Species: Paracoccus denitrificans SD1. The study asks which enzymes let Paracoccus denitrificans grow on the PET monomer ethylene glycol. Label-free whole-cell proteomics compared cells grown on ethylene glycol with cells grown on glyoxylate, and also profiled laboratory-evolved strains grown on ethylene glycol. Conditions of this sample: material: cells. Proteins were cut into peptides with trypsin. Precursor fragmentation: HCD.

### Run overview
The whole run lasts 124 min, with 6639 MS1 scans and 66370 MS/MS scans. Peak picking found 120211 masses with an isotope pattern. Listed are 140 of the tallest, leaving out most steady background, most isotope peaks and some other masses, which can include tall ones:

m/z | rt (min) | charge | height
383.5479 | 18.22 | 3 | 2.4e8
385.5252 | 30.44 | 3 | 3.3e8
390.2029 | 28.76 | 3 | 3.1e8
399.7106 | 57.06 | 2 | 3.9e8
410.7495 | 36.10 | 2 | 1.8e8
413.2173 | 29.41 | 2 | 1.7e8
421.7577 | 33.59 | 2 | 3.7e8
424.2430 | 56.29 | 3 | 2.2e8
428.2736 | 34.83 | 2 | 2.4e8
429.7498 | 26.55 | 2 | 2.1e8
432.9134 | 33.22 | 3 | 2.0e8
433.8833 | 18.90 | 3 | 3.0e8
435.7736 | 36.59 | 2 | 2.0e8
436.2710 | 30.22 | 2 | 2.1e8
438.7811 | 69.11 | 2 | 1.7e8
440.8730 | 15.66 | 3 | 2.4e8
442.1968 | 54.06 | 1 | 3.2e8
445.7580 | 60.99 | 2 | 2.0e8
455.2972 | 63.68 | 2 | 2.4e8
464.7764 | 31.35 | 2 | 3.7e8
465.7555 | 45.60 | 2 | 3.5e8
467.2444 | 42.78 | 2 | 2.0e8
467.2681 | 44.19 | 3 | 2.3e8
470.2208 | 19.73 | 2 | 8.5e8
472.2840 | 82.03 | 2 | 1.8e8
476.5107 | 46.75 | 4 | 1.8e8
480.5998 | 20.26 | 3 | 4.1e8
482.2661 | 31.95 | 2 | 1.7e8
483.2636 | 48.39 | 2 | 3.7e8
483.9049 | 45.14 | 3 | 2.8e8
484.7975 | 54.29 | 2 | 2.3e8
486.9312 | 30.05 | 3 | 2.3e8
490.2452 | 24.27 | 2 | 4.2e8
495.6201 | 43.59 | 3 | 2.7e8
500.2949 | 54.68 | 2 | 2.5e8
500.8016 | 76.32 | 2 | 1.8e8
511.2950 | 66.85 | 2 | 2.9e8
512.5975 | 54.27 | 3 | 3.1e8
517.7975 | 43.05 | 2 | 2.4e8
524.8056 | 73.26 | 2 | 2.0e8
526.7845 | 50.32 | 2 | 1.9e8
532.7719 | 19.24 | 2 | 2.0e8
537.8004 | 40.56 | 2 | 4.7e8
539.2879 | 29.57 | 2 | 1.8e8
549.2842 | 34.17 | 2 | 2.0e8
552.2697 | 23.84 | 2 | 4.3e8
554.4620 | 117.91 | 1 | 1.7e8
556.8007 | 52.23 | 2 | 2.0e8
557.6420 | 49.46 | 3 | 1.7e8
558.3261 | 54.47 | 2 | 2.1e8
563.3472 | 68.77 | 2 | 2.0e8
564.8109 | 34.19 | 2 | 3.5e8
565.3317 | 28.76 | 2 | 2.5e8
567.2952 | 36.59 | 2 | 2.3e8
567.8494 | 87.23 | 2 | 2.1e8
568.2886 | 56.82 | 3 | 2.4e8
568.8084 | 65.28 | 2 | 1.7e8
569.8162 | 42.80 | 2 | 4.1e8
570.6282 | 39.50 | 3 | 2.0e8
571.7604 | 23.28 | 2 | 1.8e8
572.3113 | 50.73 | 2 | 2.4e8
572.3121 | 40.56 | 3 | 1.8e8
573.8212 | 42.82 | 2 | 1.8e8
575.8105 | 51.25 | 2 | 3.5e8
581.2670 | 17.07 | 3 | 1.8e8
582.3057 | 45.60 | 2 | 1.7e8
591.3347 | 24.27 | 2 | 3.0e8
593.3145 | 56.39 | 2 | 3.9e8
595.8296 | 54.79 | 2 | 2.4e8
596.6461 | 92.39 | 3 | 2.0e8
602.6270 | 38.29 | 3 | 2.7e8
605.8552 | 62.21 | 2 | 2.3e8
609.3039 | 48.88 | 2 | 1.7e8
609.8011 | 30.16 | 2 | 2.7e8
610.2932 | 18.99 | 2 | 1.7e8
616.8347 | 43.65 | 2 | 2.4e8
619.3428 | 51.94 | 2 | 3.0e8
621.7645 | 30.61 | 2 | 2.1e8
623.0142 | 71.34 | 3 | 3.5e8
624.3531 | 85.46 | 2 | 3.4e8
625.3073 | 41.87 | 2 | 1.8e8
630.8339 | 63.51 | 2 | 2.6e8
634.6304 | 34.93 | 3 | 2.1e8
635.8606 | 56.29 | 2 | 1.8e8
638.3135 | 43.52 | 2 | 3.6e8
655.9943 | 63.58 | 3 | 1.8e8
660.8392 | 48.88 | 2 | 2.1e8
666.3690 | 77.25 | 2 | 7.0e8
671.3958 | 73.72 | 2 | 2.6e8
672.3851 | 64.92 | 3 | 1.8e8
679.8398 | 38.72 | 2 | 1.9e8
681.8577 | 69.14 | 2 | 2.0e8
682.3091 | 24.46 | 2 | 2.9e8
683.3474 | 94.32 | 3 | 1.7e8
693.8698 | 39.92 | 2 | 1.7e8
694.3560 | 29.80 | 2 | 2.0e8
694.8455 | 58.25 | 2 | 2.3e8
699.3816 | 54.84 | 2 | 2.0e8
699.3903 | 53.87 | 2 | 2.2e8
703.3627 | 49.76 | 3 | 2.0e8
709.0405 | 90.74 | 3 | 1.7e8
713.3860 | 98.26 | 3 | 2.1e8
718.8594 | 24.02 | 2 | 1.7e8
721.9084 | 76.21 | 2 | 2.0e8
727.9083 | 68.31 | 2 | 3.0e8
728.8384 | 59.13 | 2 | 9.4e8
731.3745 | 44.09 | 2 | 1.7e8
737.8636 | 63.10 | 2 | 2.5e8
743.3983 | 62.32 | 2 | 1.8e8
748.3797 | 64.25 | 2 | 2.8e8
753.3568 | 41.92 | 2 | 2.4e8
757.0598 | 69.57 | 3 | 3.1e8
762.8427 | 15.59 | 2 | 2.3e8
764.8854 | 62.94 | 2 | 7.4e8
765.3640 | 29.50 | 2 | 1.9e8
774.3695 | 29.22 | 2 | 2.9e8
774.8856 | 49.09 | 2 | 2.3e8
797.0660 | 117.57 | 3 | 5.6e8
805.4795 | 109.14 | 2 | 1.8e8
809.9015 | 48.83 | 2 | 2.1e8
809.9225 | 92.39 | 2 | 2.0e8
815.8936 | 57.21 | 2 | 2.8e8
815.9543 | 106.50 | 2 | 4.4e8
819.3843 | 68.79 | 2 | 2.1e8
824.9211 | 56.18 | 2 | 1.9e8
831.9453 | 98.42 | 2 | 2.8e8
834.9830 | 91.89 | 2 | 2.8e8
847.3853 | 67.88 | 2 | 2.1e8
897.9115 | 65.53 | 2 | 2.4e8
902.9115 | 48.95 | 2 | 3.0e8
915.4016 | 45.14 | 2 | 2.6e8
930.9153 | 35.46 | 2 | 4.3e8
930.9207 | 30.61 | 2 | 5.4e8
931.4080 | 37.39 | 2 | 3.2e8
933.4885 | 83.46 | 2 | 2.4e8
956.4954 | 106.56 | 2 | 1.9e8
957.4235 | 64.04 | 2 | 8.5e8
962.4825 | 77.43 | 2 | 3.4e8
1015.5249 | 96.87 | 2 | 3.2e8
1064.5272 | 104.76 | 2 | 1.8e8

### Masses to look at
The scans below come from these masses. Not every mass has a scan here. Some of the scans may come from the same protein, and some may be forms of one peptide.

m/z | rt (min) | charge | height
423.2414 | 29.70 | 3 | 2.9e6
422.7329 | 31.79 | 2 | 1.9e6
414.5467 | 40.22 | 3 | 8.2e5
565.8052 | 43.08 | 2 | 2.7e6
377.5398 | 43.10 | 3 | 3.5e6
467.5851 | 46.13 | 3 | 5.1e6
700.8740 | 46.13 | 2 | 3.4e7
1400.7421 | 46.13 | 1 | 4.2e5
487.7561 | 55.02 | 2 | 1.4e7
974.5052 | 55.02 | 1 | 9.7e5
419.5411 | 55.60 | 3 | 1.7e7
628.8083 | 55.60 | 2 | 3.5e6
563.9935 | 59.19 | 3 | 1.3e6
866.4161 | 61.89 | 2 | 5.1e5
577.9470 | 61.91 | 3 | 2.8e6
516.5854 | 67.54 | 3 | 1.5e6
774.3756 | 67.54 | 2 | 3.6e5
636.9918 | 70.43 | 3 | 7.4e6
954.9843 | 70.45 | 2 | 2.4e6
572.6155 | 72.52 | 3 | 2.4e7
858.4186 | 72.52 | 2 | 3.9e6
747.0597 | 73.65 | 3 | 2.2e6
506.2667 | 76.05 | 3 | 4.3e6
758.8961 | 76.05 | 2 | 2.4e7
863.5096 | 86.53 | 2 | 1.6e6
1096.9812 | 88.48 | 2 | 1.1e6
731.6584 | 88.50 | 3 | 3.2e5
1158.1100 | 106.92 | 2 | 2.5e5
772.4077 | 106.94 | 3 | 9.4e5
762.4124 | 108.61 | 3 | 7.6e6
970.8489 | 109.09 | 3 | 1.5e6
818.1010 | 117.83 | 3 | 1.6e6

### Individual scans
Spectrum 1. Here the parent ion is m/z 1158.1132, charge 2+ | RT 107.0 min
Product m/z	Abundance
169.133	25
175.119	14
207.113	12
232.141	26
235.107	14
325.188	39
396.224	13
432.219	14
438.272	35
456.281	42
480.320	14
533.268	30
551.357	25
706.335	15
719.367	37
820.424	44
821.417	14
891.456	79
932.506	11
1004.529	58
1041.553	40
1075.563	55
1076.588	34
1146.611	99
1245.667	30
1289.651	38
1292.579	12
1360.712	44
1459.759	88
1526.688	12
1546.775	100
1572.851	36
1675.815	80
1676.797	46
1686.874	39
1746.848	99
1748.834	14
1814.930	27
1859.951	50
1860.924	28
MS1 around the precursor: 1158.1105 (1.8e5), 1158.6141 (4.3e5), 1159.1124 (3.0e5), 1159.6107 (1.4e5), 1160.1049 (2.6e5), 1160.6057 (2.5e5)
What each peak is: y(1) +R (175.119), y(2) +G (232.141), y(4) +AE (432.219), y(5) +T (533.268), y(7) +SV (719.367), y(8) +T (820.424), y(9) +A (891.456), y(10) +L (1004.529), y(11) +A (1075.563), y(12) +A (1146.611), y(13) +V (1245.667), y(14) +D (1360.712), y(16) +GE (1546.775), y(17) +E (1675.815), y(18) +A (1746.848), y(19) +L (1859.951), b(5) (456.281), b(4)-H2O (325.188), b(5)-H2O (438.272), b(6)-H2O (551.357)
Sequence: AASILLAEGEDVAALATSVTAEGR
ID confidence: 99%

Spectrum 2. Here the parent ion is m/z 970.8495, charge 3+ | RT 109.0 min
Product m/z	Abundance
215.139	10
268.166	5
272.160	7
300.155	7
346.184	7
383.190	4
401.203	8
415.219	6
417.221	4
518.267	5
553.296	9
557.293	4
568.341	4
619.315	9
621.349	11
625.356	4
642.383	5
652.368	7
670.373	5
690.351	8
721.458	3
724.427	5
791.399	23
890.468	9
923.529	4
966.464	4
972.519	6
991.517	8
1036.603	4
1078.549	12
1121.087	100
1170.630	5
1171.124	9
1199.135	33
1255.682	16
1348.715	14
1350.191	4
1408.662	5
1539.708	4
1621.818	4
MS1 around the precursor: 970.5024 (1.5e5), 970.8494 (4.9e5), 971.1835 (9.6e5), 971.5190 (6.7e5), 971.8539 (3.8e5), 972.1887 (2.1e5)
What each peak is: y(4) (621.349), y(7) +TED (966.464), y(16)^2 (972.519), y(19)^2 +PAE (1121.087), y(20)^2 +V (1170.630), y(21)^2 +G (1199.135), y(22)^2 +L (1255.682), y(24)^2 +GE (1348.715), b(2) +TL (215.139), b(3) +G (272.160), b(4) +E (401.203), b(7) +LGV (670.373), b(4)-H2O (383.190), b(6)-H2O (553.296), b(7)-H2O (652.368), a(7) (642.383), int VPA (268.166), int LGE (300.155), y(20)^2 13C (1171.124)
Sequence: TLGELGVPAEARPELAQLVTEDWFLR
ID confidence: 90%

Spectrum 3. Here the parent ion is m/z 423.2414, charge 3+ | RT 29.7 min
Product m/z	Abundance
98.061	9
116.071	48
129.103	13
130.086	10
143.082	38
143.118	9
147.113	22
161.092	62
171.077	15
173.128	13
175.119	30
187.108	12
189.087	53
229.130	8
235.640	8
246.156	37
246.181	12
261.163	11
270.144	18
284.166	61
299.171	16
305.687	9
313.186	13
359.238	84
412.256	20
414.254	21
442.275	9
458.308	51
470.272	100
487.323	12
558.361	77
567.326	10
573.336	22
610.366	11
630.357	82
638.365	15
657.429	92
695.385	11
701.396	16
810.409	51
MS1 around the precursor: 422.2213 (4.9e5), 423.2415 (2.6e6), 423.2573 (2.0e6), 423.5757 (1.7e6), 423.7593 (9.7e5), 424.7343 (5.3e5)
What each peak is: y(1) +R (175.119), y(2) +A (246.156), y(3) +L (359.238), y(4) +V (458.308), y(5) +D (573.336), y(6) +G (630.357), y(7) +A (701.396), b(4) (470.272), b(4)^2 (235.640), b(5) +P (567.326), b(5)^2 (284.166), b(6) +A (638.365), b(7) +G (695.385), b(8) +D (810.409), y(2)-NH3 (229.130), a(4) (442.275), a(6) (610.366)
Sequence: LRAEPAGDVLAR
ID confidence: 99%

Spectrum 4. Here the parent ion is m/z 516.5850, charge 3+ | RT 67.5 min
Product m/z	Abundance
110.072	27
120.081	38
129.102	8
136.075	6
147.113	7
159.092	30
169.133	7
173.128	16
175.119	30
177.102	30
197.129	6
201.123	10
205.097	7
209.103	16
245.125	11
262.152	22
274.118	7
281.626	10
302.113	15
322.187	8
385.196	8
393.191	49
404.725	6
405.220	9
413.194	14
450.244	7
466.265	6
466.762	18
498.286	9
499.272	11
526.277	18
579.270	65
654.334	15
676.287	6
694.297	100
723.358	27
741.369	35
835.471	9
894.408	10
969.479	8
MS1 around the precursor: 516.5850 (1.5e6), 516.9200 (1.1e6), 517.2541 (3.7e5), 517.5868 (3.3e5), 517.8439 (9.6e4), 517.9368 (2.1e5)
What each peak is: y(1) +R (175.119), y(2) +S (262.152), y(3) +M (393.191), y(4) +W (579.270), y(5) +D (694.297), y(7) +SI (894.408), b(2) +GF (205.097), b(4) +AH (413.194), b(5) +L (526.277), b(6) +Q (654.334), b(7) +S (741.369), b(9) +ID (969.479), y(2)-NH3 (245.125), y(4)-NH3^2 (281.626), y(5)-H2O (676.287), b(7)-H2O (723.358), a(2) (177.102), a(4) (385.196), a(5) (498.286), int SI-CO (173.128), int SI (201.123), int AH (209.103), int DW-CO (274.118), int DW (302.113), int AHL (322.187), int AHLQ (450.244), Imm-H (110.072), Imm-F (120.081), Imm-W (159.092)
Sequence: GFAHLQSIDWMSR
ID confidence: 99%

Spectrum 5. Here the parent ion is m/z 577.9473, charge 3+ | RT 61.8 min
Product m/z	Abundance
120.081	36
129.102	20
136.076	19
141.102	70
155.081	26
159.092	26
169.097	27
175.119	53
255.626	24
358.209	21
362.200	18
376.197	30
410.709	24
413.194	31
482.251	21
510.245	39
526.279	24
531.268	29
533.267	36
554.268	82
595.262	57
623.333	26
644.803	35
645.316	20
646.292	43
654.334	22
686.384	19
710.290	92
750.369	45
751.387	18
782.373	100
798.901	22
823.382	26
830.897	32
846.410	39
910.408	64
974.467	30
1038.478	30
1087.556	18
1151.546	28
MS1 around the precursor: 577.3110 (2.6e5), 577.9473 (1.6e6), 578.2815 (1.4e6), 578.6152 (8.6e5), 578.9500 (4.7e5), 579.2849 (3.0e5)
What each peak is: y(1) +R (175.119), y(4) +WM(+15.99)S (595.262), y(5) +D (710.290), y(6) +I (823.382), y(7) +S (910.408), y(8) +Q (1038.478), y(9) +L (1151.546), y(10)^2 +H (644.803), y(13)^2 +GFA (782.373), y(14)^2 +P (830.897), y(14)^3 (554.268), b(2) +AP (169.097), y(4)-CH4SO (531.268), y(5)-CH4SO (646.292), y(7)-CH4SO (846.410), y(8)-CH4SO (974.467), y(9)-CH4SO (1087.556), y(13)-CH4SO^2 (750.369), y(14)-CH4SO^2 (798.901), a(2) (141.102), int PG (155.081), int GFAH (413.194), int PGFAH (510.245), int PGFAHL (623.333), Imm-F (120.081), Imm-W (159.092)
Sequence: APGFAHLQSIDWM(+15.99)SR
ID confidence: 99%

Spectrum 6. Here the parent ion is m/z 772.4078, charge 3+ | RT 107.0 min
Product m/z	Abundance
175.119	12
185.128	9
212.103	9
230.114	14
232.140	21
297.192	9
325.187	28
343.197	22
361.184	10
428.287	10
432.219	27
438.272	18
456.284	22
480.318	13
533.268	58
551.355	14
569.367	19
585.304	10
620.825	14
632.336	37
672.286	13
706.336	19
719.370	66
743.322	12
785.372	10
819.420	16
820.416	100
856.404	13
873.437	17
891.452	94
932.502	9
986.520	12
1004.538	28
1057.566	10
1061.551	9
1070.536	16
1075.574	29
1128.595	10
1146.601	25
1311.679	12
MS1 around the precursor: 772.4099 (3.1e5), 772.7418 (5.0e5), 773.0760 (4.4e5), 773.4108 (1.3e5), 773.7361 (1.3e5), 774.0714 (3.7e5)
The same neutral mass as scan 1, in a different charge state and at about the same time. Recurring here: that scan's y(4), y(5), y(7), y(8), y(9), y(10), y(11) and y(12).
What each peak is: y(1) +R (175.119), y(2) +G (232.140), y(3) +E (361.184), y(4) +A (432.219), y(5) +T (533.268), y(6) +V (632.336), y(7) +S (719.370), y(8) +T (820.416), y(9) +A (891.452), y(10) +L (1004.538), y(11) +A (1075.574), y(12) +A (1146.601), b(3) +AAS (230.114), b(4) +I (343.197), b(5) +L (456.284), b(6) +L (569.367), b(11) (1070.536), b(14) +VAA (1311.679), y(9)-H2O (873.437), y(10)-H2O (986.520), y(11)-H2O (1057.566), y(12)-H2O (1128.595), b(3)-H2O (212.103), b(4)-H2O (325.187), b(5)-H2O (438.272), b(6)-H2O (551.355), a(5) (428.287), int LA (185.128)
Sequence: AASILLAEGEDVAALATSVTAEGR
ID confidence: 99%

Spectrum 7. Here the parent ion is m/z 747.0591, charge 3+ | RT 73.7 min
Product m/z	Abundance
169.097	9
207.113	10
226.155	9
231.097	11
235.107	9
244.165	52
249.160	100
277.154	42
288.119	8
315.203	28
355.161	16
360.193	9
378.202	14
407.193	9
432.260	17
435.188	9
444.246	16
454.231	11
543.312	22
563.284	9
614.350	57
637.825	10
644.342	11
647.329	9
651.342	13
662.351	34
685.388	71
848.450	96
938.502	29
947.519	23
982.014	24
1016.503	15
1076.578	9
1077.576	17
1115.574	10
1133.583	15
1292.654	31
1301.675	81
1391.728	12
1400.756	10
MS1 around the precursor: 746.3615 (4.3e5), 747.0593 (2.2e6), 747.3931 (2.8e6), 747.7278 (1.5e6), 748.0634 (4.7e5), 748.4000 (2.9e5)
What each peak is: y(2) +PK (244.165), y(3) +A (315.203), y(4) +E (444.246), y(5) +V (543.312), y(6) +A (614.350), y(7) +A (685.388), y(8) +Y (848.450), y(9) +V (947.519), y(11) +GE (1133.583), y(13) +PA (1301.675), y(13)^2 (651.342), y(14) +V (1400.756), y(19)^2 (982.014), b(2) +LY (277.154), b(3) +T (378.202), b(8) (938.502), b(12) (1292.654), b(13) +V (1391.728), y(2)-H2O (226.155), y(11)-H2O (1115.574), b(3)-H2O (360.193), b(12)-H2O^2 (637.825), a(2) (249.160), int PA (169.097), int YA-CO (207.113), int TE (231.097), int YA (235.107), int TEG (288.119), int PAGE (355.161), int GFKV (432.260), int TEGF (435.188), int PAGEV (454.231)
Sequence: LYTEGFKVPAGEVYAAVEAPK
ID confidence: 99%

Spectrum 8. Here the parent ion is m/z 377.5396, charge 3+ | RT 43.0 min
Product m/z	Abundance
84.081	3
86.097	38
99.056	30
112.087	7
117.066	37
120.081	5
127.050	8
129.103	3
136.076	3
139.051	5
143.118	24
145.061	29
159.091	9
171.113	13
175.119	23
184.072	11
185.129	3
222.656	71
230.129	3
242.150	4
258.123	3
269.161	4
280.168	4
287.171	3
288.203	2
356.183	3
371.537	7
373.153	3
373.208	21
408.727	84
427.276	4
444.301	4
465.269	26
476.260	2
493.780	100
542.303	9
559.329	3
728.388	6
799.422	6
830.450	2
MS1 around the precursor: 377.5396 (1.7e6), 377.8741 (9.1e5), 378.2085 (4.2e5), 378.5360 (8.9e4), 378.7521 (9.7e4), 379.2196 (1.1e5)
What each peak is: y(1) +R (175.119), y(3) +LR (444.301), y(3)^2 (222.656), y(4) +D (559.329), y(4)^2 (280.168), y(5)^2 +W (373.208), y(6)^2 +A (408.727), y(7)^2 +L (465.269), y(8)^2 +G (493.780), b(2) +GS (145.061), y(3)-NH3 (427.276), y(4)-NH3 (542.303), y(5)-NH3 (728.388), y(6)-NH3 (799.422), b(2)-H2O (127.050), b(3)-H2O (184.072), a(2) (117.066), parent-H2O^3 (371.537), int GL-CO (143.118), int GL (171.113), int LA (185.129), int AW-CO (230.129), int GLA (242.150), int AW (258.123), int AWD (373.153), Imm-L/I (86.097), Imm-R-NH3 (112.087), Imm-W (159.091)
Sequence: GSGLAWDLRR
ID confidence: 99%

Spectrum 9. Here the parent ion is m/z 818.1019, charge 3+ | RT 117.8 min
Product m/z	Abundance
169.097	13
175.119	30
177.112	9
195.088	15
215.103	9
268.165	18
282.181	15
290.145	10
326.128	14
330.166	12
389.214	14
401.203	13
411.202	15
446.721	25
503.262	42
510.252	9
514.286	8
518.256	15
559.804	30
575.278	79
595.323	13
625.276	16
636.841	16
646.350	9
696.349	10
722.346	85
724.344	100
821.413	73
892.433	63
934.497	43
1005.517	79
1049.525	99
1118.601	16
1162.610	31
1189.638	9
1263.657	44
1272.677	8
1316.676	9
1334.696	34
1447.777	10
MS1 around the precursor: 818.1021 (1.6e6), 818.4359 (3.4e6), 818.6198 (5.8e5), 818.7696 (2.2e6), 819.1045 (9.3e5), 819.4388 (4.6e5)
What each peak is: y(1) +R (175.119), y(2) +D (290.145), y(3) +V (389.214), y(4) +E (518.256), y(5) +G (575.278), y(6) +F (722.346), y(8) +IV (934.497), y(9) +D (1049.525), y(10) +L (1162.610), y(11) +T (1263.657), y(12) +A (1334.696), y(13) +I (1447.777), b(2) +GH (195.088), b(3) +M (326.128), b(5) +LA (510.252), b(6) +D (625.276), b(7) +V (724.344), b(8)^2 +P (411.202), b(9) +A (892.433), b(9)^2 (446.721), b(10) +I (1005.517), b(10)^2 (503.262), b(11) +I (1118.601), b(11)^2 (559.804), b(12) +A (1189.638), b(12)^2 (595.323), y(12)-H2O (1316.676), b(13)-H2O (1272.677), b(13)-H2O^2 (636.841), a(7) (696.349), int PA (169.097), int DV (215.103), int VPA (268.165), int PAI (282.181), int TLD (330.166), int ATLD (401.203)
Sequence: GHMLADVPAIIATLDIVFGEVDR
ID confidence: 99%

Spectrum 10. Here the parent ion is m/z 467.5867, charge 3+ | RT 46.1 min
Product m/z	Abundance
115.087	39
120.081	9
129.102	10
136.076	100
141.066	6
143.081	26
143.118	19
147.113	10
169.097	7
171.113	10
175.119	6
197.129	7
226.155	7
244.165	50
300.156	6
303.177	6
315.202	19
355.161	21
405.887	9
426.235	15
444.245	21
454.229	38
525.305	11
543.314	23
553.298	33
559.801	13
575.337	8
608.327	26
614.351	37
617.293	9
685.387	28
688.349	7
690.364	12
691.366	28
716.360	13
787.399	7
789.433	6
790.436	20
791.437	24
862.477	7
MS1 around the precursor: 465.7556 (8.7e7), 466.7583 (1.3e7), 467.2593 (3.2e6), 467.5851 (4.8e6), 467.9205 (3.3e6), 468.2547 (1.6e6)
Against scan 7, this peptide measures about 838.42 Da lighter. The peaks in common include that scan's y(2), y(3), y(4), y(5), y(6) and y(7). Shifted by that mass: scan 7's b(12) to 454.229 (b(5) here), b(13) to 553.298 (b(6) here).
What each peak is: y(1) +K (147.113), y(2) +P (244.165), y(3) +A (315.202), y(4) +E (444.245), y(5) +V (543.314), y(6) +A (614.351), y(7) +A (685.387), b(2) +VP (197.129), b(5) +AGE (454.229), b(6) +V (553.298), b(7) +Y (716.360), b(8) +A (787.399), y(1)-H2O (129.102), y(2)-H2O (226.155), y(4)-H2O (426.235), y(5)-H2O (525.305), int AA-CO (115.087), int AA (143.081), int AV-CO (143.118), int PA (169.097), int AV (171.113), int AVE (300.156), int PAGE (355.161), int PAGEVY (617.293), Imm-Y (136.076)
Sequence: VPAGEVYAAVEAPK
ID confidence: 99%

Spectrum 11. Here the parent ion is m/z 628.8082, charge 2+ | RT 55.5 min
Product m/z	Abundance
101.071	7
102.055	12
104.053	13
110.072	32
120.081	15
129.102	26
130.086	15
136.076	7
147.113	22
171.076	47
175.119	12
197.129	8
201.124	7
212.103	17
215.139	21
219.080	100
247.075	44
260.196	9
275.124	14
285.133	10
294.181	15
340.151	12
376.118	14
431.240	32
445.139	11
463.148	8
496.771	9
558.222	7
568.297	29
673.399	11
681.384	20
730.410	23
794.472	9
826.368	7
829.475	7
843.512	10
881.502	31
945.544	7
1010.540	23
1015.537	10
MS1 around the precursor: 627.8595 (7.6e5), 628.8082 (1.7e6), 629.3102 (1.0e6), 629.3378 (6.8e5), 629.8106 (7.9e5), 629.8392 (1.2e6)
What each peak is: y(1) +K (147.113), y(2) +F (294.181), y(3) +H (431.240), y(4) +H (568.297), y(5) +I (681.384), y(6) +L (794.472), y(7) +S (881.502), y(8) +E (1010.540), b(2) +DM (247.075), b(3) +E (376.118), b(4) +S (463.148), y(1)-H2O (129.102), y(1)-NH3 (130.086), y(8)-H2O^2 (496.771), b(4)-H2O (445.139), b(5)-H2O (558.222), a(2) (219.080), int SL (201.124), int HH (275.124), int HF (285.133), Imm-E (102.055), Imm-M (104.053), Imm-H (110.072), Imm-F (120.081)
Sequence: DMESLIHHFK
ID confidence: 99%

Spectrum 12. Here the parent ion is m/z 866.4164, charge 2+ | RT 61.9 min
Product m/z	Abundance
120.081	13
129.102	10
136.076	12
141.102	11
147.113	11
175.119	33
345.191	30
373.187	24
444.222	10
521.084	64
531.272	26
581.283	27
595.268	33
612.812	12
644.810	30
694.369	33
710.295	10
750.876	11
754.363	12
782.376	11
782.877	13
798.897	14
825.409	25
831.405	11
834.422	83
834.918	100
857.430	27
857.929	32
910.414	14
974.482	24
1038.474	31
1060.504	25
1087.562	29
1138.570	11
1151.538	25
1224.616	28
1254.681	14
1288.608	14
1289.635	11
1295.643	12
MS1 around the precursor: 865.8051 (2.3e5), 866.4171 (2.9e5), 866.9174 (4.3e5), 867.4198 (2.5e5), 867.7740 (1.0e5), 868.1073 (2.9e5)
Same neutral mass as scan 5, at another charge and at about the same time. Shared peaks include that scan's y(1), y(4), y(5), y(7), y(8), y(9), y(10)^2 and y(13)^2.
What each peak is: y(1) +R (175.119), y(4) +WM(+15.99)S (595.268), y(5) +D (710.295), y(7) +SI (910.414), y(8) +Q (1038.474), y(9) +L (1151.538), y(10) +H (1288.608), y(10)^2 (644.810), y(13)^2 +GFA (782.376), b(4) (373.187), b(5) +A (444.222), b(6) +H (581.283), b(7) +L (694.369), y(4)-CH4SO (531.272), y(9)-CH4SO (1087.562), y(10)-CH4SO (1224.616), y(10)-CH4SO^2 (612.812), a(2) (141.102), a(4) (345.191), parent-CH4SO^2 (834.422), Imm-F (120.081), y(13)^2 13C (782.877), parent-CH4SO^2 13C (834.918)
Sequence: APGFAHLQSIDWM(+15.99)SR
ID confidence: 99%

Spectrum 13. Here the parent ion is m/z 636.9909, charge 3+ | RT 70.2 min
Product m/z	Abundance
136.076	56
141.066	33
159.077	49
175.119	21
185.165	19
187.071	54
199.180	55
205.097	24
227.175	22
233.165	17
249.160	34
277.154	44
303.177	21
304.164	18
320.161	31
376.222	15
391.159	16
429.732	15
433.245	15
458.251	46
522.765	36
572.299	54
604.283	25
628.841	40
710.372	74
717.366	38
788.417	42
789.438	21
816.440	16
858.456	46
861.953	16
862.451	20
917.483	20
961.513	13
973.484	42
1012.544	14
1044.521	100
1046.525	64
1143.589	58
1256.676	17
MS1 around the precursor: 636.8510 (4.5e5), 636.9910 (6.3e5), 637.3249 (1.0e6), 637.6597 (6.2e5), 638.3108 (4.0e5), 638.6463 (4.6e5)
What each peak is: y(1) +R (175.119), y(3) +PW (458.251), y(7) (858.456), y(7)^2 (429.732), y(8) +D (973.484), y(9) +A (1044.521), y(9)^2 (522.765), y(10) +V (1143.589), y(10)^2 (572.299), y(11) +L (1256.676), y(11)^2 (628.841), y(12)^2 +Y (710.372), y(14)^2 +GV (788.417), y(15)^2 +F (861.953), b(2) +GE (187.071), b(4) +FG (391.159), a(2) (159.077), int FG (205.097), int YL-CO (249.160), int YL (277.154), int FGV (304.164), int GVY (320.161), int VYL (376.222), int GVYL (433.245), Imm-Y (136.076), y(15)^2 13C (862.451)
Sequence: GEFGVYLVADGTNKPWR
ID confidence: 99%

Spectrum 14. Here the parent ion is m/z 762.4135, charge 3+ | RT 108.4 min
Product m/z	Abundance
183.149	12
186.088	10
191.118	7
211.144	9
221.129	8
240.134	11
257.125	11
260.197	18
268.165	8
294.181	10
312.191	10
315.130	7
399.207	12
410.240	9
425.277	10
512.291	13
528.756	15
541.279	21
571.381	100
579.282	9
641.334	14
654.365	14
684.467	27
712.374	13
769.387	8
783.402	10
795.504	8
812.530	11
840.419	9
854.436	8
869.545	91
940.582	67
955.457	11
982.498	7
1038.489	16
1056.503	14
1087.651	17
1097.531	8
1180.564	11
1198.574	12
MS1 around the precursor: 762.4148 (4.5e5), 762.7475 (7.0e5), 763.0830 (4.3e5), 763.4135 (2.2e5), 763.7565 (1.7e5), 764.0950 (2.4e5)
What each peak is: none
Sequence: unidentified

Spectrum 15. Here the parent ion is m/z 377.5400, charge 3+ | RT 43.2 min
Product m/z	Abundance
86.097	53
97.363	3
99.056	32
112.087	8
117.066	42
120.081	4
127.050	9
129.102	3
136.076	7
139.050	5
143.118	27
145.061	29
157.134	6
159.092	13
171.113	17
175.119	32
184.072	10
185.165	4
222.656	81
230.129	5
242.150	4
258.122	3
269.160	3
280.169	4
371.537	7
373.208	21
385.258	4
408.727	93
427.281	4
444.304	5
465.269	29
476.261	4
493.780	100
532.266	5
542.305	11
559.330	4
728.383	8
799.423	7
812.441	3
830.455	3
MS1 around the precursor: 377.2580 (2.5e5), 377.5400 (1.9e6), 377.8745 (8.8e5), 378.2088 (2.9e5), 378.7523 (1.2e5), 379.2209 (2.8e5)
Same precursor as scan 8 and at about the same time. Recurring here: that scan's y(3), y(3)^2, y(4), y(4)^2, y(5)^2, y(6)^2, y(7)^2 and y(8)^2.
What each peak is: y(1) +R (175.119), y(3) +LR (444.304), y(3)^2 (222.656), y(4) +D (559.330), y(4)^2 (280.169), y(5)^2 +W (373.208), y(6)^2 +A (408.727), y(7)^2 +L (465.269), y(8)^2 +G (493.780), b(2) +GS (145.061), y(3)-NH3 (427.281), y(4)-NH3 (542.305), y(5)-NH3 (728.383), y(6)-NH3 (799.423), b(2)-H2O (127.050), b(3)-H2O (184.072), a(2) (117.066), parent-H2O^3 (371.537), int GL-CO (143.118), int GL (171.113), int AW-CO (230.129), int GLA (242.150), int AW (258.122), Imm-L/I (86.097), Imm-R-NH3 (112.087), Imm-W (159.092)
Sequence: GSGLAWDLRR
ID confidence: 99%

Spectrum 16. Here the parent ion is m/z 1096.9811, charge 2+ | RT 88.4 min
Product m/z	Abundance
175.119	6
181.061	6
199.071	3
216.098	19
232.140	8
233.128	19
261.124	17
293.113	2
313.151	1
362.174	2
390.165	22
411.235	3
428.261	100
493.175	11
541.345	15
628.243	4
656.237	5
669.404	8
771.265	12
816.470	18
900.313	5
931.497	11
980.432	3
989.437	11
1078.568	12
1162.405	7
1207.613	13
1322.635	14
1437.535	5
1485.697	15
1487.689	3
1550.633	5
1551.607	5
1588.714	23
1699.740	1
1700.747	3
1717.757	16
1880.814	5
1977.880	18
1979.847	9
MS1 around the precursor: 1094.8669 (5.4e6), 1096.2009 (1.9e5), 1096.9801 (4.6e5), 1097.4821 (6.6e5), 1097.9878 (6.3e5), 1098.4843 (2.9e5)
What each peak is: y(1) +R (175.119), y(2) +G (232.140), y(4) +PV (428.261), y(5) +I (541.345), y(6) +Q (669.404), y(7) +F (816.470), y(8) +D (931.497), y(9) +F (1078.568), y(10) +E (1207.613), y(11) +D (1322.635), y(12) +Y (1485.697), y(13) +C (1588.714), y(14) +E (1717.757), y(15) +Y (1880.814), y(16) +P (1977.880), y(16)^2 (989.437), b(2) +SQ (216.098), b(3) +P (313.151), y(4)-NH3 (411.235), y(14)-H2O (1699.740), y(16)-H2O^2 (980.432), b(2)-NH3 (199.071), int PY-CO (233.128), int PY (261.124), int YE (293.113), int PYE (390.165), int PYEC (493.175), int PYECY (656.237), int PYECYD (771.265), y(14)-H2O 13C (1700.747)
Sequence: SQPYECYDEFDFQIPVGR
ID confidence: 90%

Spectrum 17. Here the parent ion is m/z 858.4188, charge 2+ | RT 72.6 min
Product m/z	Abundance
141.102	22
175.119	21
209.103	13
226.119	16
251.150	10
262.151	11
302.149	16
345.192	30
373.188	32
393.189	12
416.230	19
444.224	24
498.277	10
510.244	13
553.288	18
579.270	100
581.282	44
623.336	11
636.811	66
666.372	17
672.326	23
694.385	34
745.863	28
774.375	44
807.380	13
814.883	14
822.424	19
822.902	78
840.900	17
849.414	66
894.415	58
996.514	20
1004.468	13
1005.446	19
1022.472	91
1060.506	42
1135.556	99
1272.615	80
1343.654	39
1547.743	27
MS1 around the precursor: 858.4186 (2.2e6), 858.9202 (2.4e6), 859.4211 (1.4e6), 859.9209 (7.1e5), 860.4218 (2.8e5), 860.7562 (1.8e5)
Compared with scan 12, the neutral mass is about 16.00 Da lighter. The peaks in common include scan 12's b(4), b(5), b(6) and y(1). Moved by the same mass: that scan's y(4) to 579.270, y(7) to 894.415, y(8) to 1022.472, y(9) to 1135.556, y(10) to 1272.615.
What each peak is: y(1) +R (175.119), y(2) +S (262.151), y(3) +M (393.189), y(4) +W (579.270), y(6) +ID (807.380), y(7) +S (894.415), y(8) +Q (1022.472), y(9) +L (1135.556), y(10) +H (1272.615), y(10)^2 (636.811), y(11) +A (1343.654), y(11)^2 (672.326), y(12)^2 +F (745.863), y(13) +G (1547.743), y(13)^2 (774.375), y(14)^2 +P (822.902), b(3) +APG (226.119), b(4) +F (373.188), b(5) +A (444.224), b(6) +H (581.282), b(8) +LQ (822.424), y(8)-H2O (1004.468), y(8)-NH3 (1005.446), a(2) (141.102), a(4) (345.192), a(5) (416.230), a(6) (553.288), parent-H2O^2 (849.414), int AH (209.103), int HL (251.150), int PGF (302.149), int PGFAH (510.244)
Sequence: APGFAHLQSIDWMSR
ID confidence: 99%

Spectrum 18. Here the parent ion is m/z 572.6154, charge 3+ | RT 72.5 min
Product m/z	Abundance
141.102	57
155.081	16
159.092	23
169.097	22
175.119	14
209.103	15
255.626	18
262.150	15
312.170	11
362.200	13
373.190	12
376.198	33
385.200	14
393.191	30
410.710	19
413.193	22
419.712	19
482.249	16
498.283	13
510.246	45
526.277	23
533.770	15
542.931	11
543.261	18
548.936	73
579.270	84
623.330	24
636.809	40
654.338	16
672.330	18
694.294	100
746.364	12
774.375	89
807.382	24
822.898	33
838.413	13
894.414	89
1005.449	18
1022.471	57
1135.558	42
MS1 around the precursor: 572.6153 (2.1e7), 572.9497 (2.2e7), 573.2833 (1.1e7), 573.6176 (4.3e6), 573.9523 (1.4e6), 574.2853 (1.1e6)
The same neutral mass as scan 17, at another charge and at about the same time. Shared peaks include that scan's y(6), y(7), y(8), y(9), y(10)^2, y(11)^2, y(13)^2 and y(14)^2.
What each peak is: y(1) +R (175.119), y(2) +S (262.150), y(3) +M (393.191), y(4) +W (579.270), y(5) +D (694.294), y(6) +I (807.382), y(7) +S (894.414), y(8) +Q (1022.471), y(9) +L (1135.558), y(10)^2 +H (636.809), y(11)^2 +A (672.330), y(13)^2 +GF (774.375), y(14)^2 +P (822.898), y(14)^3 (548.936), b(2) +AP (169.097), b(4) +GF (373.190), y(8)-NH3 (1005.449), a(2) (141.102), int PG (155.081), int AH (209.103), int GFAH (413.193), int PGFAH (510.246), int PGFAHL (623.330), Imm-W (159.092)
Sequence: APGFAHLQSIDWMSR
ID confidence: 99%

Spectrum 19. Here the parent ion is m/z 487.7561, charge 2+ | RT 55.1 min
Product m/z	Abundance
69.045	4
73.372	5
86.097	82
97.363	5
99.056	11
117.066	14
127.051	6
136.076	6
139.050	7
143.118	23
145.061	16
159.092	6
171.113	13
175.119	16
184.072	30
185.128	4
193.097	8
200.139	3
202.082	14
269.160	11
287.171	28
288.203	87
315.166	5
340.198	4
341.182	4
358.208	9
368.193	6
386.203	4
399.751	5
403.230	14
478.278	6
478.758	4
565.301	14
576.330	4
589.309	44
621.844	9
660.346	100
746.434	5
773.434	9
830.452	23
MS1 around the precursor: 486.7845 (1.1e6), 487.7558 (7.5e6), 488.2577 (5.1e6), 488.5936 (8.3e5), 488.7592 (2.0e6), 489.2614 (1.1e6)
Compared with scan 8, the neutral mass is about 156.10 Da lighter. The peaks in common include that scan's b(2) and y(1). Shifted by that mass: scan 8's y(3) to 288.203 (y(2) here), y(4) to 403.230 (y(3) here).
What each peak is: y(1) +R (175.119), y(2) +L (288.203), y(3) +D (403.230), y(4) +W (589.309), y(5) +A (660.346), y(6) +L (773.434), y(7) +G (830.452), b(2) +GS (145.061), b(3) +G (202.082), b(4) +L (315.166), b(5) +A (386.203), b(2)-H2O (127.051), b(3)-H2O (184.072), b(5)-H2O (368.193), a(2) (117.066), a(4) (287.171), a(5) (358.208), int GL-CO (143.118), int GL (171.113), int LA (185.128), Imm-L/I (86.097), Imm-W (159.092)
Sequence: GSGLAWDLR
ID confidence: 99%

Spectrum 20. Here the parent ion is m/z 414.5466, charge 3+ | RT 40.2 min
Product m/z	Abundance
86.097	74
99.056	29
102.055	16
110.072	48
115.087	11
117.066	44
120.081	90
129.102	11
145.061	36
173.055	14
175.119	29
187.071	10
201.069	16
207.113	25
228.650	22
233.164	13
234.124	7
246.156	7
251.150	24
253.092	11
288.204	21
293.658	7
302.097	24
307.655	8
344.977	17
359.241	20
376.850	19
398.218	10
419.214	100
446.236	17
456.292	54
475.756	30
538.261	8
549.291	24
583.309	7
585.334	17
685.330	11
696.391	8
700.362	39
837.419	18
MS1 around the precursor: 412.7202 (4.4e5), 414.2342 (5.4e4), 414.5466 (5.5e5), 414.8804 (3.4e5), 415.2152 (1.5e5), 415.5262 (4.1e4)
What each peak is: y(1) +R (175.119), y(2) +L (288.204), y(3) +A (359.241), y(4) +P (456.292), y(4)^2 (228.650), y(5) +E (585.334), y(6) +D (700.362), y(7) +H (837.419), y(7)^2 (419.214), y(8)^2 +L (475.756), y(9)^2 +F (549.291), b(2) +GS (145.061), a(2) (117.066), int LH (251.150), int HD (253.092), int FLH (398.218), Imm-L/I (86.097), Imm-E (102.055), Imm-H (110.072), Imm-F (120.081)
Sequence: GSFLHDEPALR
ID confidence: 99%

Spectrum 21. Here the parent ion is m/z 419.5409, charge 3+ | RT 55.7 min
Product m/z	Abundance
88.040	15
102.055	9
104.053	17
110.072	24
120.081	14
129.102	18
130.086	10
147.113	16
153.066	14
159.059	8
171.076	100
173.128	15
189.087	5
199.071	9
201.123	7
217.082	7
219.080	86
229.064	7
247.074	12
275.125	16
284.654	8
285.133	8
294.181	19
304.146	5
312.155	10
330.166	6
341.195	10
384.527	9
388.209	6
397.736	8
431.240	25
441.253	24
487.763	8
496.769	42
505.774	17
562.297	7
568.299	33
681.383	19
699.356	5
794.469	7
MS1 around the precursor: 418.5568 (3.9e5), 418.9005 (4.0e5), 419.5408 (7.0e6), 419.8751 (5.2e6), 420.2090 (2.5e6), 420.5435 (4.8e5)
Same neutral mass as scan 11, in a different charge state and at about the same time. Shared peaks include scan 11's b(2), y(1), y(2), y(3), y(4), y(5) and y(6).
What each peak is: y(1) +K (147.113), y(2) +F (294.181), y(3) +H (431.240), y(4) +H (568.299), y(4)^2 (284.654), y(5) +I (681.383), y(5)^2 (341.195), y(6) +L (794.469), y(6)^2 (397.736), y(7)^2 +S (441.253), y(8)^2 +E (505.774), b(2) +DM (247.074), y(1)-H2O (129.102), y(1)-NH3 (130.086), y(8)-H2O^2 (496.769), b(2)-H2O (229.064), a(1) (88.040), a(2) (219.080), int SL-CO (173.128), int ES-CO (189.087), int ES-H2O (199.071), int SL (201.123), int ES (217.082), int HH (275.125), int HF (285.133), int ESL-H2O (312.155), int ESL (330.166), int IHH (388.209), Imm-E (102.055), Imm-M (104.053), Imm-H (110.072), Imm-F (120.081)
Sequence: DMESLIHHFK
ID confidence: 99%

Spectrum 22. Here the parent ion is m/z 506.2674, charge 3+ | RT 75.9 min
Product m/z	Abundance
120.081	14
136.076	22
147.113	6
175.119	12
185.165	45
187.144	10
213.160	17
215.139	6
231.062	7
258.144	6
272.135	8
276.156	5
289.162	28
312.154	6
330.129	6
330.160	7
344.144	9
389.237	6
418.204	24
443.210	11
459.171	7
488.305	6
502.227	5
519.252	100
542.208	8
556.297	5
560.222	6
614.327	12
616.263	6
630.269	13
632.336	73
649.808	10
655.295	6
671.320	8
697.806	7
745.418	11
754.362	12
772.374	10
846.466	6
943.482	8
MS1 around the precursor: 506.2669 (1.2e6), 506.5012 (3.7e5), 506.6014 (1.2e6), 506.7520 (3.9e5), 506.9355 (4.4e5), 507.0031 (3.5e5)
What each peak is: y(1) +R (175.119), y(2) +N (289.162), y(3) +E (418.204), y(4) +T (519.252), y(5) +L (632.336), y(6) +L (745.418), y(7) +T (846.466), b(2) +LV (213.160), b(4) +DD (443.210), b(5) +L (556.297), b(6) +D (671.320), b(7) +T (772.374), y(2)-NH3 (272.135), y(4)-NH3 (502.227), y(5)-H2O (614.327), y(8)-H2O (943.482), b(7)-H2O (754.362), a(2) (185.165), int TL-CO (187.144), int TL (215.139), int DD (231.062), int VDD (330.129), int DDL (344.144), int DDLD (459.171)
Sequence: LVDDLDTLLTENR
ID confidence: 99%

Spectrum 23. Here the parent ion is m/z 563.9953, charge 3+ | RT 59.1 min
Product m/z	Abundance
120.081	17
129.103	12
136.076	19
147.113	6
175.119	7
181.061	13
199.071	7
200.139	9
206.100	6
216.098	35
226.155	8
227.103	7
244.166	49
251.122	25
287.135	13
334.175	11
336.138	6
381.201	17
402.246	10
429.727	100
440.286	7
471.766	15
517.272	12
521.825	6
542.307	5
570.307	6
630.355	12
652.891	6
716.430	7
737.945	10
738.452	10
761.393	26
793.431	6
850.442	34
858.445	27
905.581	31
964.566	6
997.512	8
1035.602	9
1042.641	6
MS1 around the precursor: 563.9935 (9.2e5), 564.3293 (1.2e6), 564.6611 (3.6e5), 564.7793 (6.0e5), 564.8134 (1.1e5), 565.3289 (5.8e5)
What each peak is: y(1) +K (147.113), y(2) +P (244.166), y(4) +PV (440.286), y(9) (905.581), y(10) +H (1042.641), y(10)^2 (521.825), y(12)^2 +YV (652.891), y(14)^2 +AV (737.945), b(2) +SQ (216.098), b(3) +A (287.135), y(1)-H2O (129.103), y(2)-H2O (226.155), b(2)-NH3 (199.071), int AVY (334.175), Imm-Y (136.076), y(14)^2 13C (738.452)
Sequence: SQAVYVHPALLAPVPK
ID confidence: 99%

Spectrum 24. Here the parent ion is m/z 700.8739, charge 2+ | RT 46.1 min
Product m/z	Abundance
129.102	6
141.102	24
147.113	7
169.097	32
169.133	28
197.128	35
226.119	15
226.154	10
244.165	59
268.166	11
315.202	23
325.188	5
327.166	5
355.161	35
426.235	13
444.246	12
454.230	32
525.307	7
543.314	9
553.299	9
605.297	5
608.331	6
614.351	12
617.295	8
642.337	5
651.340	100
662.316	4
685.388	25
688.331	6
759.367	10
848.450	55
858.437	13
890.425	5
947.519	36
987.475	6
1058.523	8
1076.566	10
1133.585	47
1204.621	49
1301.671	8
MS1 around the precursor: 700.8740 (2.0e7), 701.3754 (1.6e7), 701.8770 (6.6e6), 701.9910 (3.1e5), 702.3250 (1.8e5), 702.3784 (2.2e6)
Same neutral mass as scan 10, at another charge and at about the same time. Recurring here: scan 10's b(6), y(1), y(2), y(3), y(4), y(5), y(6) and y(7).
What each peak is: y(1) +K (147.113), y(2) +P (244.165), y(3) +A (315.202), y(4) +E (444.246), y(5) +V (543.314), y(6) +A (614.351), y(7) +A (685.388), y(8) +Y (848.450), y(9) +V (947.519), y(10) +E (1076.566), y(11) +G (1133.585), y(12) +A (1204.621), y(13) +P (1301.671), y(13)^2 (651.340), b(2) +VP (197.128), b(3) +A (268.166), b(4) +G (325.188), b(5) +E (454.230), b(6) +V (553.299), b(9) +YAA (858.437), y(1)-H2O (129.102), y(2)-H2O (226.154), y(4)-H2O (426.235), y(5)-H2O (525.307), y(13)-H2O^2 (642.337), a(2) (169.133), int PA-CO (141.102), int PA (169.097), int PAG (226.119), int PAGE (355.161), int PAGEVY (617.295)
Sequence: VPAGEVYAAVEAPK
ID confidence: 99%

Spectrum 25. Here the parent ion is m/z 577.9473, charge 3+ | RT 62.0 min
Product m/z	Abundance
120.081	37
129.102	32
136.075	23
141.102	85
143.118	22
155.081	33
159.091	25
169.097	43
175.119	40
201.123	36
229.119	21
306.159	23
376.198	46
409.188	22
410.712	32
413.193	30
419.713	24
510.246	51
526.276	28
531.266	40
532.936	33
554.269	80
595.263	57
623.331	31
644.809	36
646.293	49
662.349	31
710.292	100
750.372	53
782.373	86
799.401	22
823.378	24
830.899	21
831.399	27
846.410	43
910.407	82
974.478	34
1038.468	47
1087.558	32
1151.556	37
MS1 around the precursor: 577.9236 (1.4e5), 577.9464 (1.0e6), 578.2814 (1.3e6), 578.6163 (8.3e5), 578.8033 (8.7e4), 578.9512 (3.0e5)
The same precursor as scan 5 and at about the same time. The peaks in common include that scan's y(6), y(7), y(8), y(9), y(10)^2, y(13)^2, y(14)^2 and y(14)^3.
What each peak is: y(1) +R (175.119), y(3) +M(+15.99)S (409.188), y(4) +W (595.263), y(5) +D (710.292), y(6) +I (823.378), y(7) +S (910.407), y(8) +Q (1038.468), y(9) +L (1151.556), y(10)^2 +H (644.809), y(13)^2 +GFA (782.373), y(14)^2 +P (830.899), y(14)^3 (554.269), b(2) +AP (169.097), y(4)-CH4SO (531.266), y(5)-CH4SO (646.293), y(7)-CH4SO (846.410), y(9)-CH4SO (1087.558), y(13)-CH4SO^2 (750.372), a(2) (141.102), int PG (155.081), int SI (201.123), int ID (229.119), int GFAH (413.193), int PGFAH (510.246), int PGFAHL (623.331), Imm-F (120.081), Imm-W (159.091), y(14)^2 13C (831.399)
Sequence: APGFAHLQSIDWM(+15.99)SR
ID confidence: 99%

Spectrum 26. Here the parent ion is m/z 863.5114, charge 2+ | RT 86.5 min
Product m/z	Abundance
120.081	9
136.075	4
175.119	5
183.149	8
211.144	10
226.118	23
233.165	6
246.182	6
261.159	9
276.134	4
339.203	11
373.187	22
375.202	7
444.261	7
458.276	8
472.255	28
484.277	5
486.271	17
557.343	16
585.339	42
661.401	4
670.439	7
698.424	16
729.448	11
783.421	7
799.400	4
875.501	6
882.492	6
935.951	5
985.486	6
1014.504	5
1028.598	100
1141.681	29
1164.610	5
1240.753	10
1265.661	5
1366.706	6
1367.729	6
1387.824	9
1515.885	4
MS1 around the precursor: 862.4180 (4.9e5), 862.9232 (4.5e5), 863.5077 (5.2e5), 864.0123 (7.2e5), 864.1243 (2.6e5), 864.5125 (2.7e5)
What each peak is: y(2) +VK (246.182), y(7) (729.448), y(10) +PTT (1028.598), y(11) +I (1141.681), y(12) +V (1240.753), y(13) +F (1387.824), y(14) +Q (1515.885), b(2) +LP (211.144), b(3) +Q (339.203), b(4) +F (486.271), b(5) +V (585.339), b(6) +I (698.424), a(2) (183.149), a(4) (458.276), a(5) (557.343), int PQ (226.118), int QF (276.134), int PQF (373.187), int QFV (375.202), int PQFV (472.255), int PTTAI (484.277), Imm-F (120.081)
Sequence: LPQFVIPTTPTTAIVK
ID confidence: 90%

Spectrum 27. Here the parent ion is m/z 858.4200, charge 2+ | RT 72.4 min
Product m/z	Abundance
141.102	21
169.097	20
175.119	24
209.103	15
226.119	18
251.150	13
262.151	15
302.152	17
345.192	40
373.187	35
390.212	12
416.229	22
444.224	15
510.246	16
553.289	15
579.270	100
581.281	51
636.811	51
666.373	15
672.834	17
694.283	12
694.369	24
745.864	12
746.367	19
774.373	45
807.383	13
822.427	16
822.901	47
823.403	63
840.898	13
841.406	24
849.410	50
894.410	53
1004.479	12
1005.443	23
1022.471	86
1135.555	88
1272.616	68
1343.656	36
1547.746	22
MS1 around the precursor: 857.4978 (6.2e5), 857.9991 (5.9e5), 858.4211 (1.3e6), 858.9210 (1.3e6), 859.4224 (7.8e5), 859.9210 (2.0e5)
The same neutral mass as scan 18, at another charge and at about the same time. The peaks in common include that scan's y(4), y(6), y(7), y(8), y(9), y(10)^2, y(13)^2 and y(14)^2.
What each peak is: y(1) +R (175.119), y(2) +S (262.151), y(4) +WM (579.270), y(6) +ID (807.383), y(7) +S (894.410), y(8) +Q (1022.471), y(9) +L (1135.555), y(10) +H (1272.616), y(10)^2 (636.811), y(11) +A (1343.656), y(12)^2 +F (745.864), y(13) +G (1547.746), y(13)^2 (774.373), y(14)^2 +P (822.901), b(2) +AP (169.097), b(3) +G (226.119), b(4) +F (373.187), b(5) +A (444.224), b(6) +H (581.281), b(7) +L (694.369), b(8) +Q (822.427), y(8)-NH3 (1005.443), a(2) (141.102), a(4) (345.192), a(5) (416.229), a(6) (553.289), a(7) (666.373), parent-H2O^2 (849.410), int AH (209.103), int HL (251.150), int PGF (302.152), int PGFAH (510.246), y(12)^2 13C (746.367), y(14)^2 13C (823.403)
Sequence: APGFAHLQSIDWMSR
ID confidence: 99%

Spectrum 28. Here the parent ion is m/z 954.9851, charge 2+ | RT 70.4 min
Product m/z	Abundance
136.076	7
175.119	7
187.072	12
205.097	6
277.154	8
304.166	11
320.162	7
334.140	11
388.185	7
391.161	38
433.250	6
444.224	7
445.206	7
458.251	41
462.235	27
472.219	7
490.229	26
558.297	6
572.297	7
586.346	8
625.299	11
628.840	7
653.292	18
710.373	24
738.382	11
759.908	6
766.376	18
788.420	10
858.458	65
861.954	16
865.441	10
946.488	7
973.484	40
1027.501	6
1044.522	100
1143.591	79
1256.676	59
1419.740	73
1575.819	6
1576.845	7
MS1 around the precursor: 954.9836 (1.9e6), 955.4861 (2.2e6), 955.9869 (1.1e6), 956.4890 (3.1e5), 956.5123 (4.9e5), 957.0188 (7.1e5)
Same neutral mass as scan 13, at another charge and at about the same time. Shared peaks include scan 13's y(9), y(10), y(10)^2, y(11), y(11)^2, y(12)^2, y(14)^2 and y(15)^2.
What each peak is: y(1) +R (175.119), y(3) +PW (458.251), y(4) +K (586.346), y(7) +GTN (858.458), y(8) +D (973.484), y(9) +A (1044.522), y(10) +V (1143.591), y(10)^2 (572.297), y(11) +L (1256.676), y(11)^2 (628.840), y(12) +Y (1419.740), y(12)^2 (710.373), y(13)^2 +V (759.908), y(14) +G (1575.819), y(14)^2 (788.420), y(15)^2 +F (861.954), b(2) +GE (187.072), b(3) +F (334.140), b(4) +G (391.161), b(5) +V (490.229), b(6) +Y (653.292), b(7) +L (766.376), b(8) +V (865.441), y(9)-NH3 (1027.501), b(5)-H2O (472.219), a(5) (462.235), a(6) (625.299), a(7) (738.382), int FG (205.097), int YL (277.154), int FGV (304.166), int GVY (320.162), Imm-Y (136.076)
Sequence: GEFGVYLVADGTNKPWR
ID confidence: 99%

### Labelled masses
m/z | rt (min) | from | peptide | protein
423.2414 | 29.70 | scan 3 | LRAEPAGDVLAR | nuoD (or a close relative)
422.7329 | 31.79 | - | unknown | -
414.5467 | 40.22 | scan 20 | GSFLHDEPALR | Iron-containing alcohol dehydrogenase (A1B6Z7)
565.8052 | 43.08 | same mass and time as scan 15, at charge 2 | GSGLAWDLRR | nuoD (or a close relative)
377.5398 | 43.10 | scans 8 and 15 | GSGLAWDLRR | nuoD (or a close relative)
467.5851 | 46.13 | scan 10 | VPAGEVYAAVEAPK | nuoD
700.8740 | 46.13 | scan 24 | VPAGEVYAAVEAPK | nuoD
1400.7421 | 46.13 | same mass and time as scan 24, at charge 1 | VPAGEVYAAVEAPK | nuoD
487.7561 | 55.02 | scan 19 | GSGLAWDLR | nuoD (or a close relative)
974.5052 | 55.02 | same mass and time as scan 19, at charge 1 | GSGLAWDLR | nuoD (or a close relative)
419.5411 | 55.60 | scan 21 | DMESLIHHFK | nuoD (or a close relative)
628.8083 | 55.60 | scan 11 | DMESLIHHFK | nuoD (or a close relative)
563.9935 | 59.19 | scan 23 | SQAVYVHPALLAPVPK | Iron-containing alcohol dehydrogenase (A1B6Z7)
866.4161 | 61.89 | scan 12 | APGFAHLQSIDWM(+15.99)SR | nuoD (or a close relative)
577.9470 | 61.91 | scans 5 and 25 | APGFAHLQSIDWM(+15.99)SR | nuoD (or a close relative)
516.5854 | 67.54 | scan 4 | GFAHLQSIDWMSR | nuoD (or a close relative)
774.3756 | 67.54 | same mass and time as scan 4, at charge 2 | GFAHLQSIDWMSR | nuoD (or a close relative)
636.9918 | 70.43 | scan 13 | GEFGVYLVADGTNKPWR | nuoD (or a close relative)
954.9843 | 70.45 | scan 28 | GEFGVYLVADGTNKPWR | nuoD (or a close relative)
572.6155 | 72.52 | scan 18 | APGFAHLQSIDWMSR | nuoD (or a close relative)
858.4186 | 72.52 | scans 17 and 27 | APGFAHLQSIDWMSR | nuoD (or a close relative)
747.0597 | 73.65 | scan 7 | LYTEGFKVPAGEVYAAVEAPK | nuoD
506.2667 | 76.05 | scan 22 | LVDDLDTLLTENR | nuoD (or a close relative)
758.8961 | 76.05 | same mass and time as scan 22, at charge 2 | LVDDLDTLLTENR | nuoD (or a close relative)
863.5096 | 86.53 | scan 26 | LPQFVIPTTPTTAIVK | Iron-containing alcohol dehydrogenase (A1B6Z7)
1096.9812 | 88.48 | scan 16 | SQPYECYDEFDFQIPVGR | nuoD (or a close relative)
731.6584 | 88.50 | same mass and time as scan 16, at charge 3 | SQPYECYDEFDFQIPVGR | nuoD (or a close relative)
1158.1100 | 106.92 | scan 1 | AASILLAEGEDVAALATSVTAEGR | Iron-containing alcohol dehydrogenase (A1B6Z7)
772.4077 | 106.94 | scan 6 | AASILLAEGEDVAALATSVTAEGR | Iron-containing alcohol dehydrogenase (A1B6Z7)
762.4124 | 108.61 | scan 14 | unknown | -
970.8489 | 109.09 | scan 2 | TLGELGVPAEARPELAQLVTEDWFLR | Iron-containing alcohol dehydrogenase (A1B6Z7)
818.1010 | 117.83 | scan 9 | GHMLADVPAIIATLDIVFGEVDR | nuoD (or a close relative)

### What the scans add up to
- Scans 1, 2, 6, 20, 23 and 26: 5 peptides of Iron-containing alcohol dehydrogenase (Pden_3210, A1B6Z7). These scans cover residues 5-15, 109-132, 143-158, 181-196 and 348-373 of its 393 residues.
- Scans 3, 4, 5, 7, 8, 9, 10, 11, 12, 13, 15, 16, 17, 18, 19, 21, 22, 24, 25, 27 and 28: 12 peptides of NADH-quinone oxidoreductase subunit D (nuoD, A1B495). These scans cover residues 201-213, 242-269, 298-309, 323-370 and 375-412 of its 412 residues. 10 of the peptides could also come from a close relative.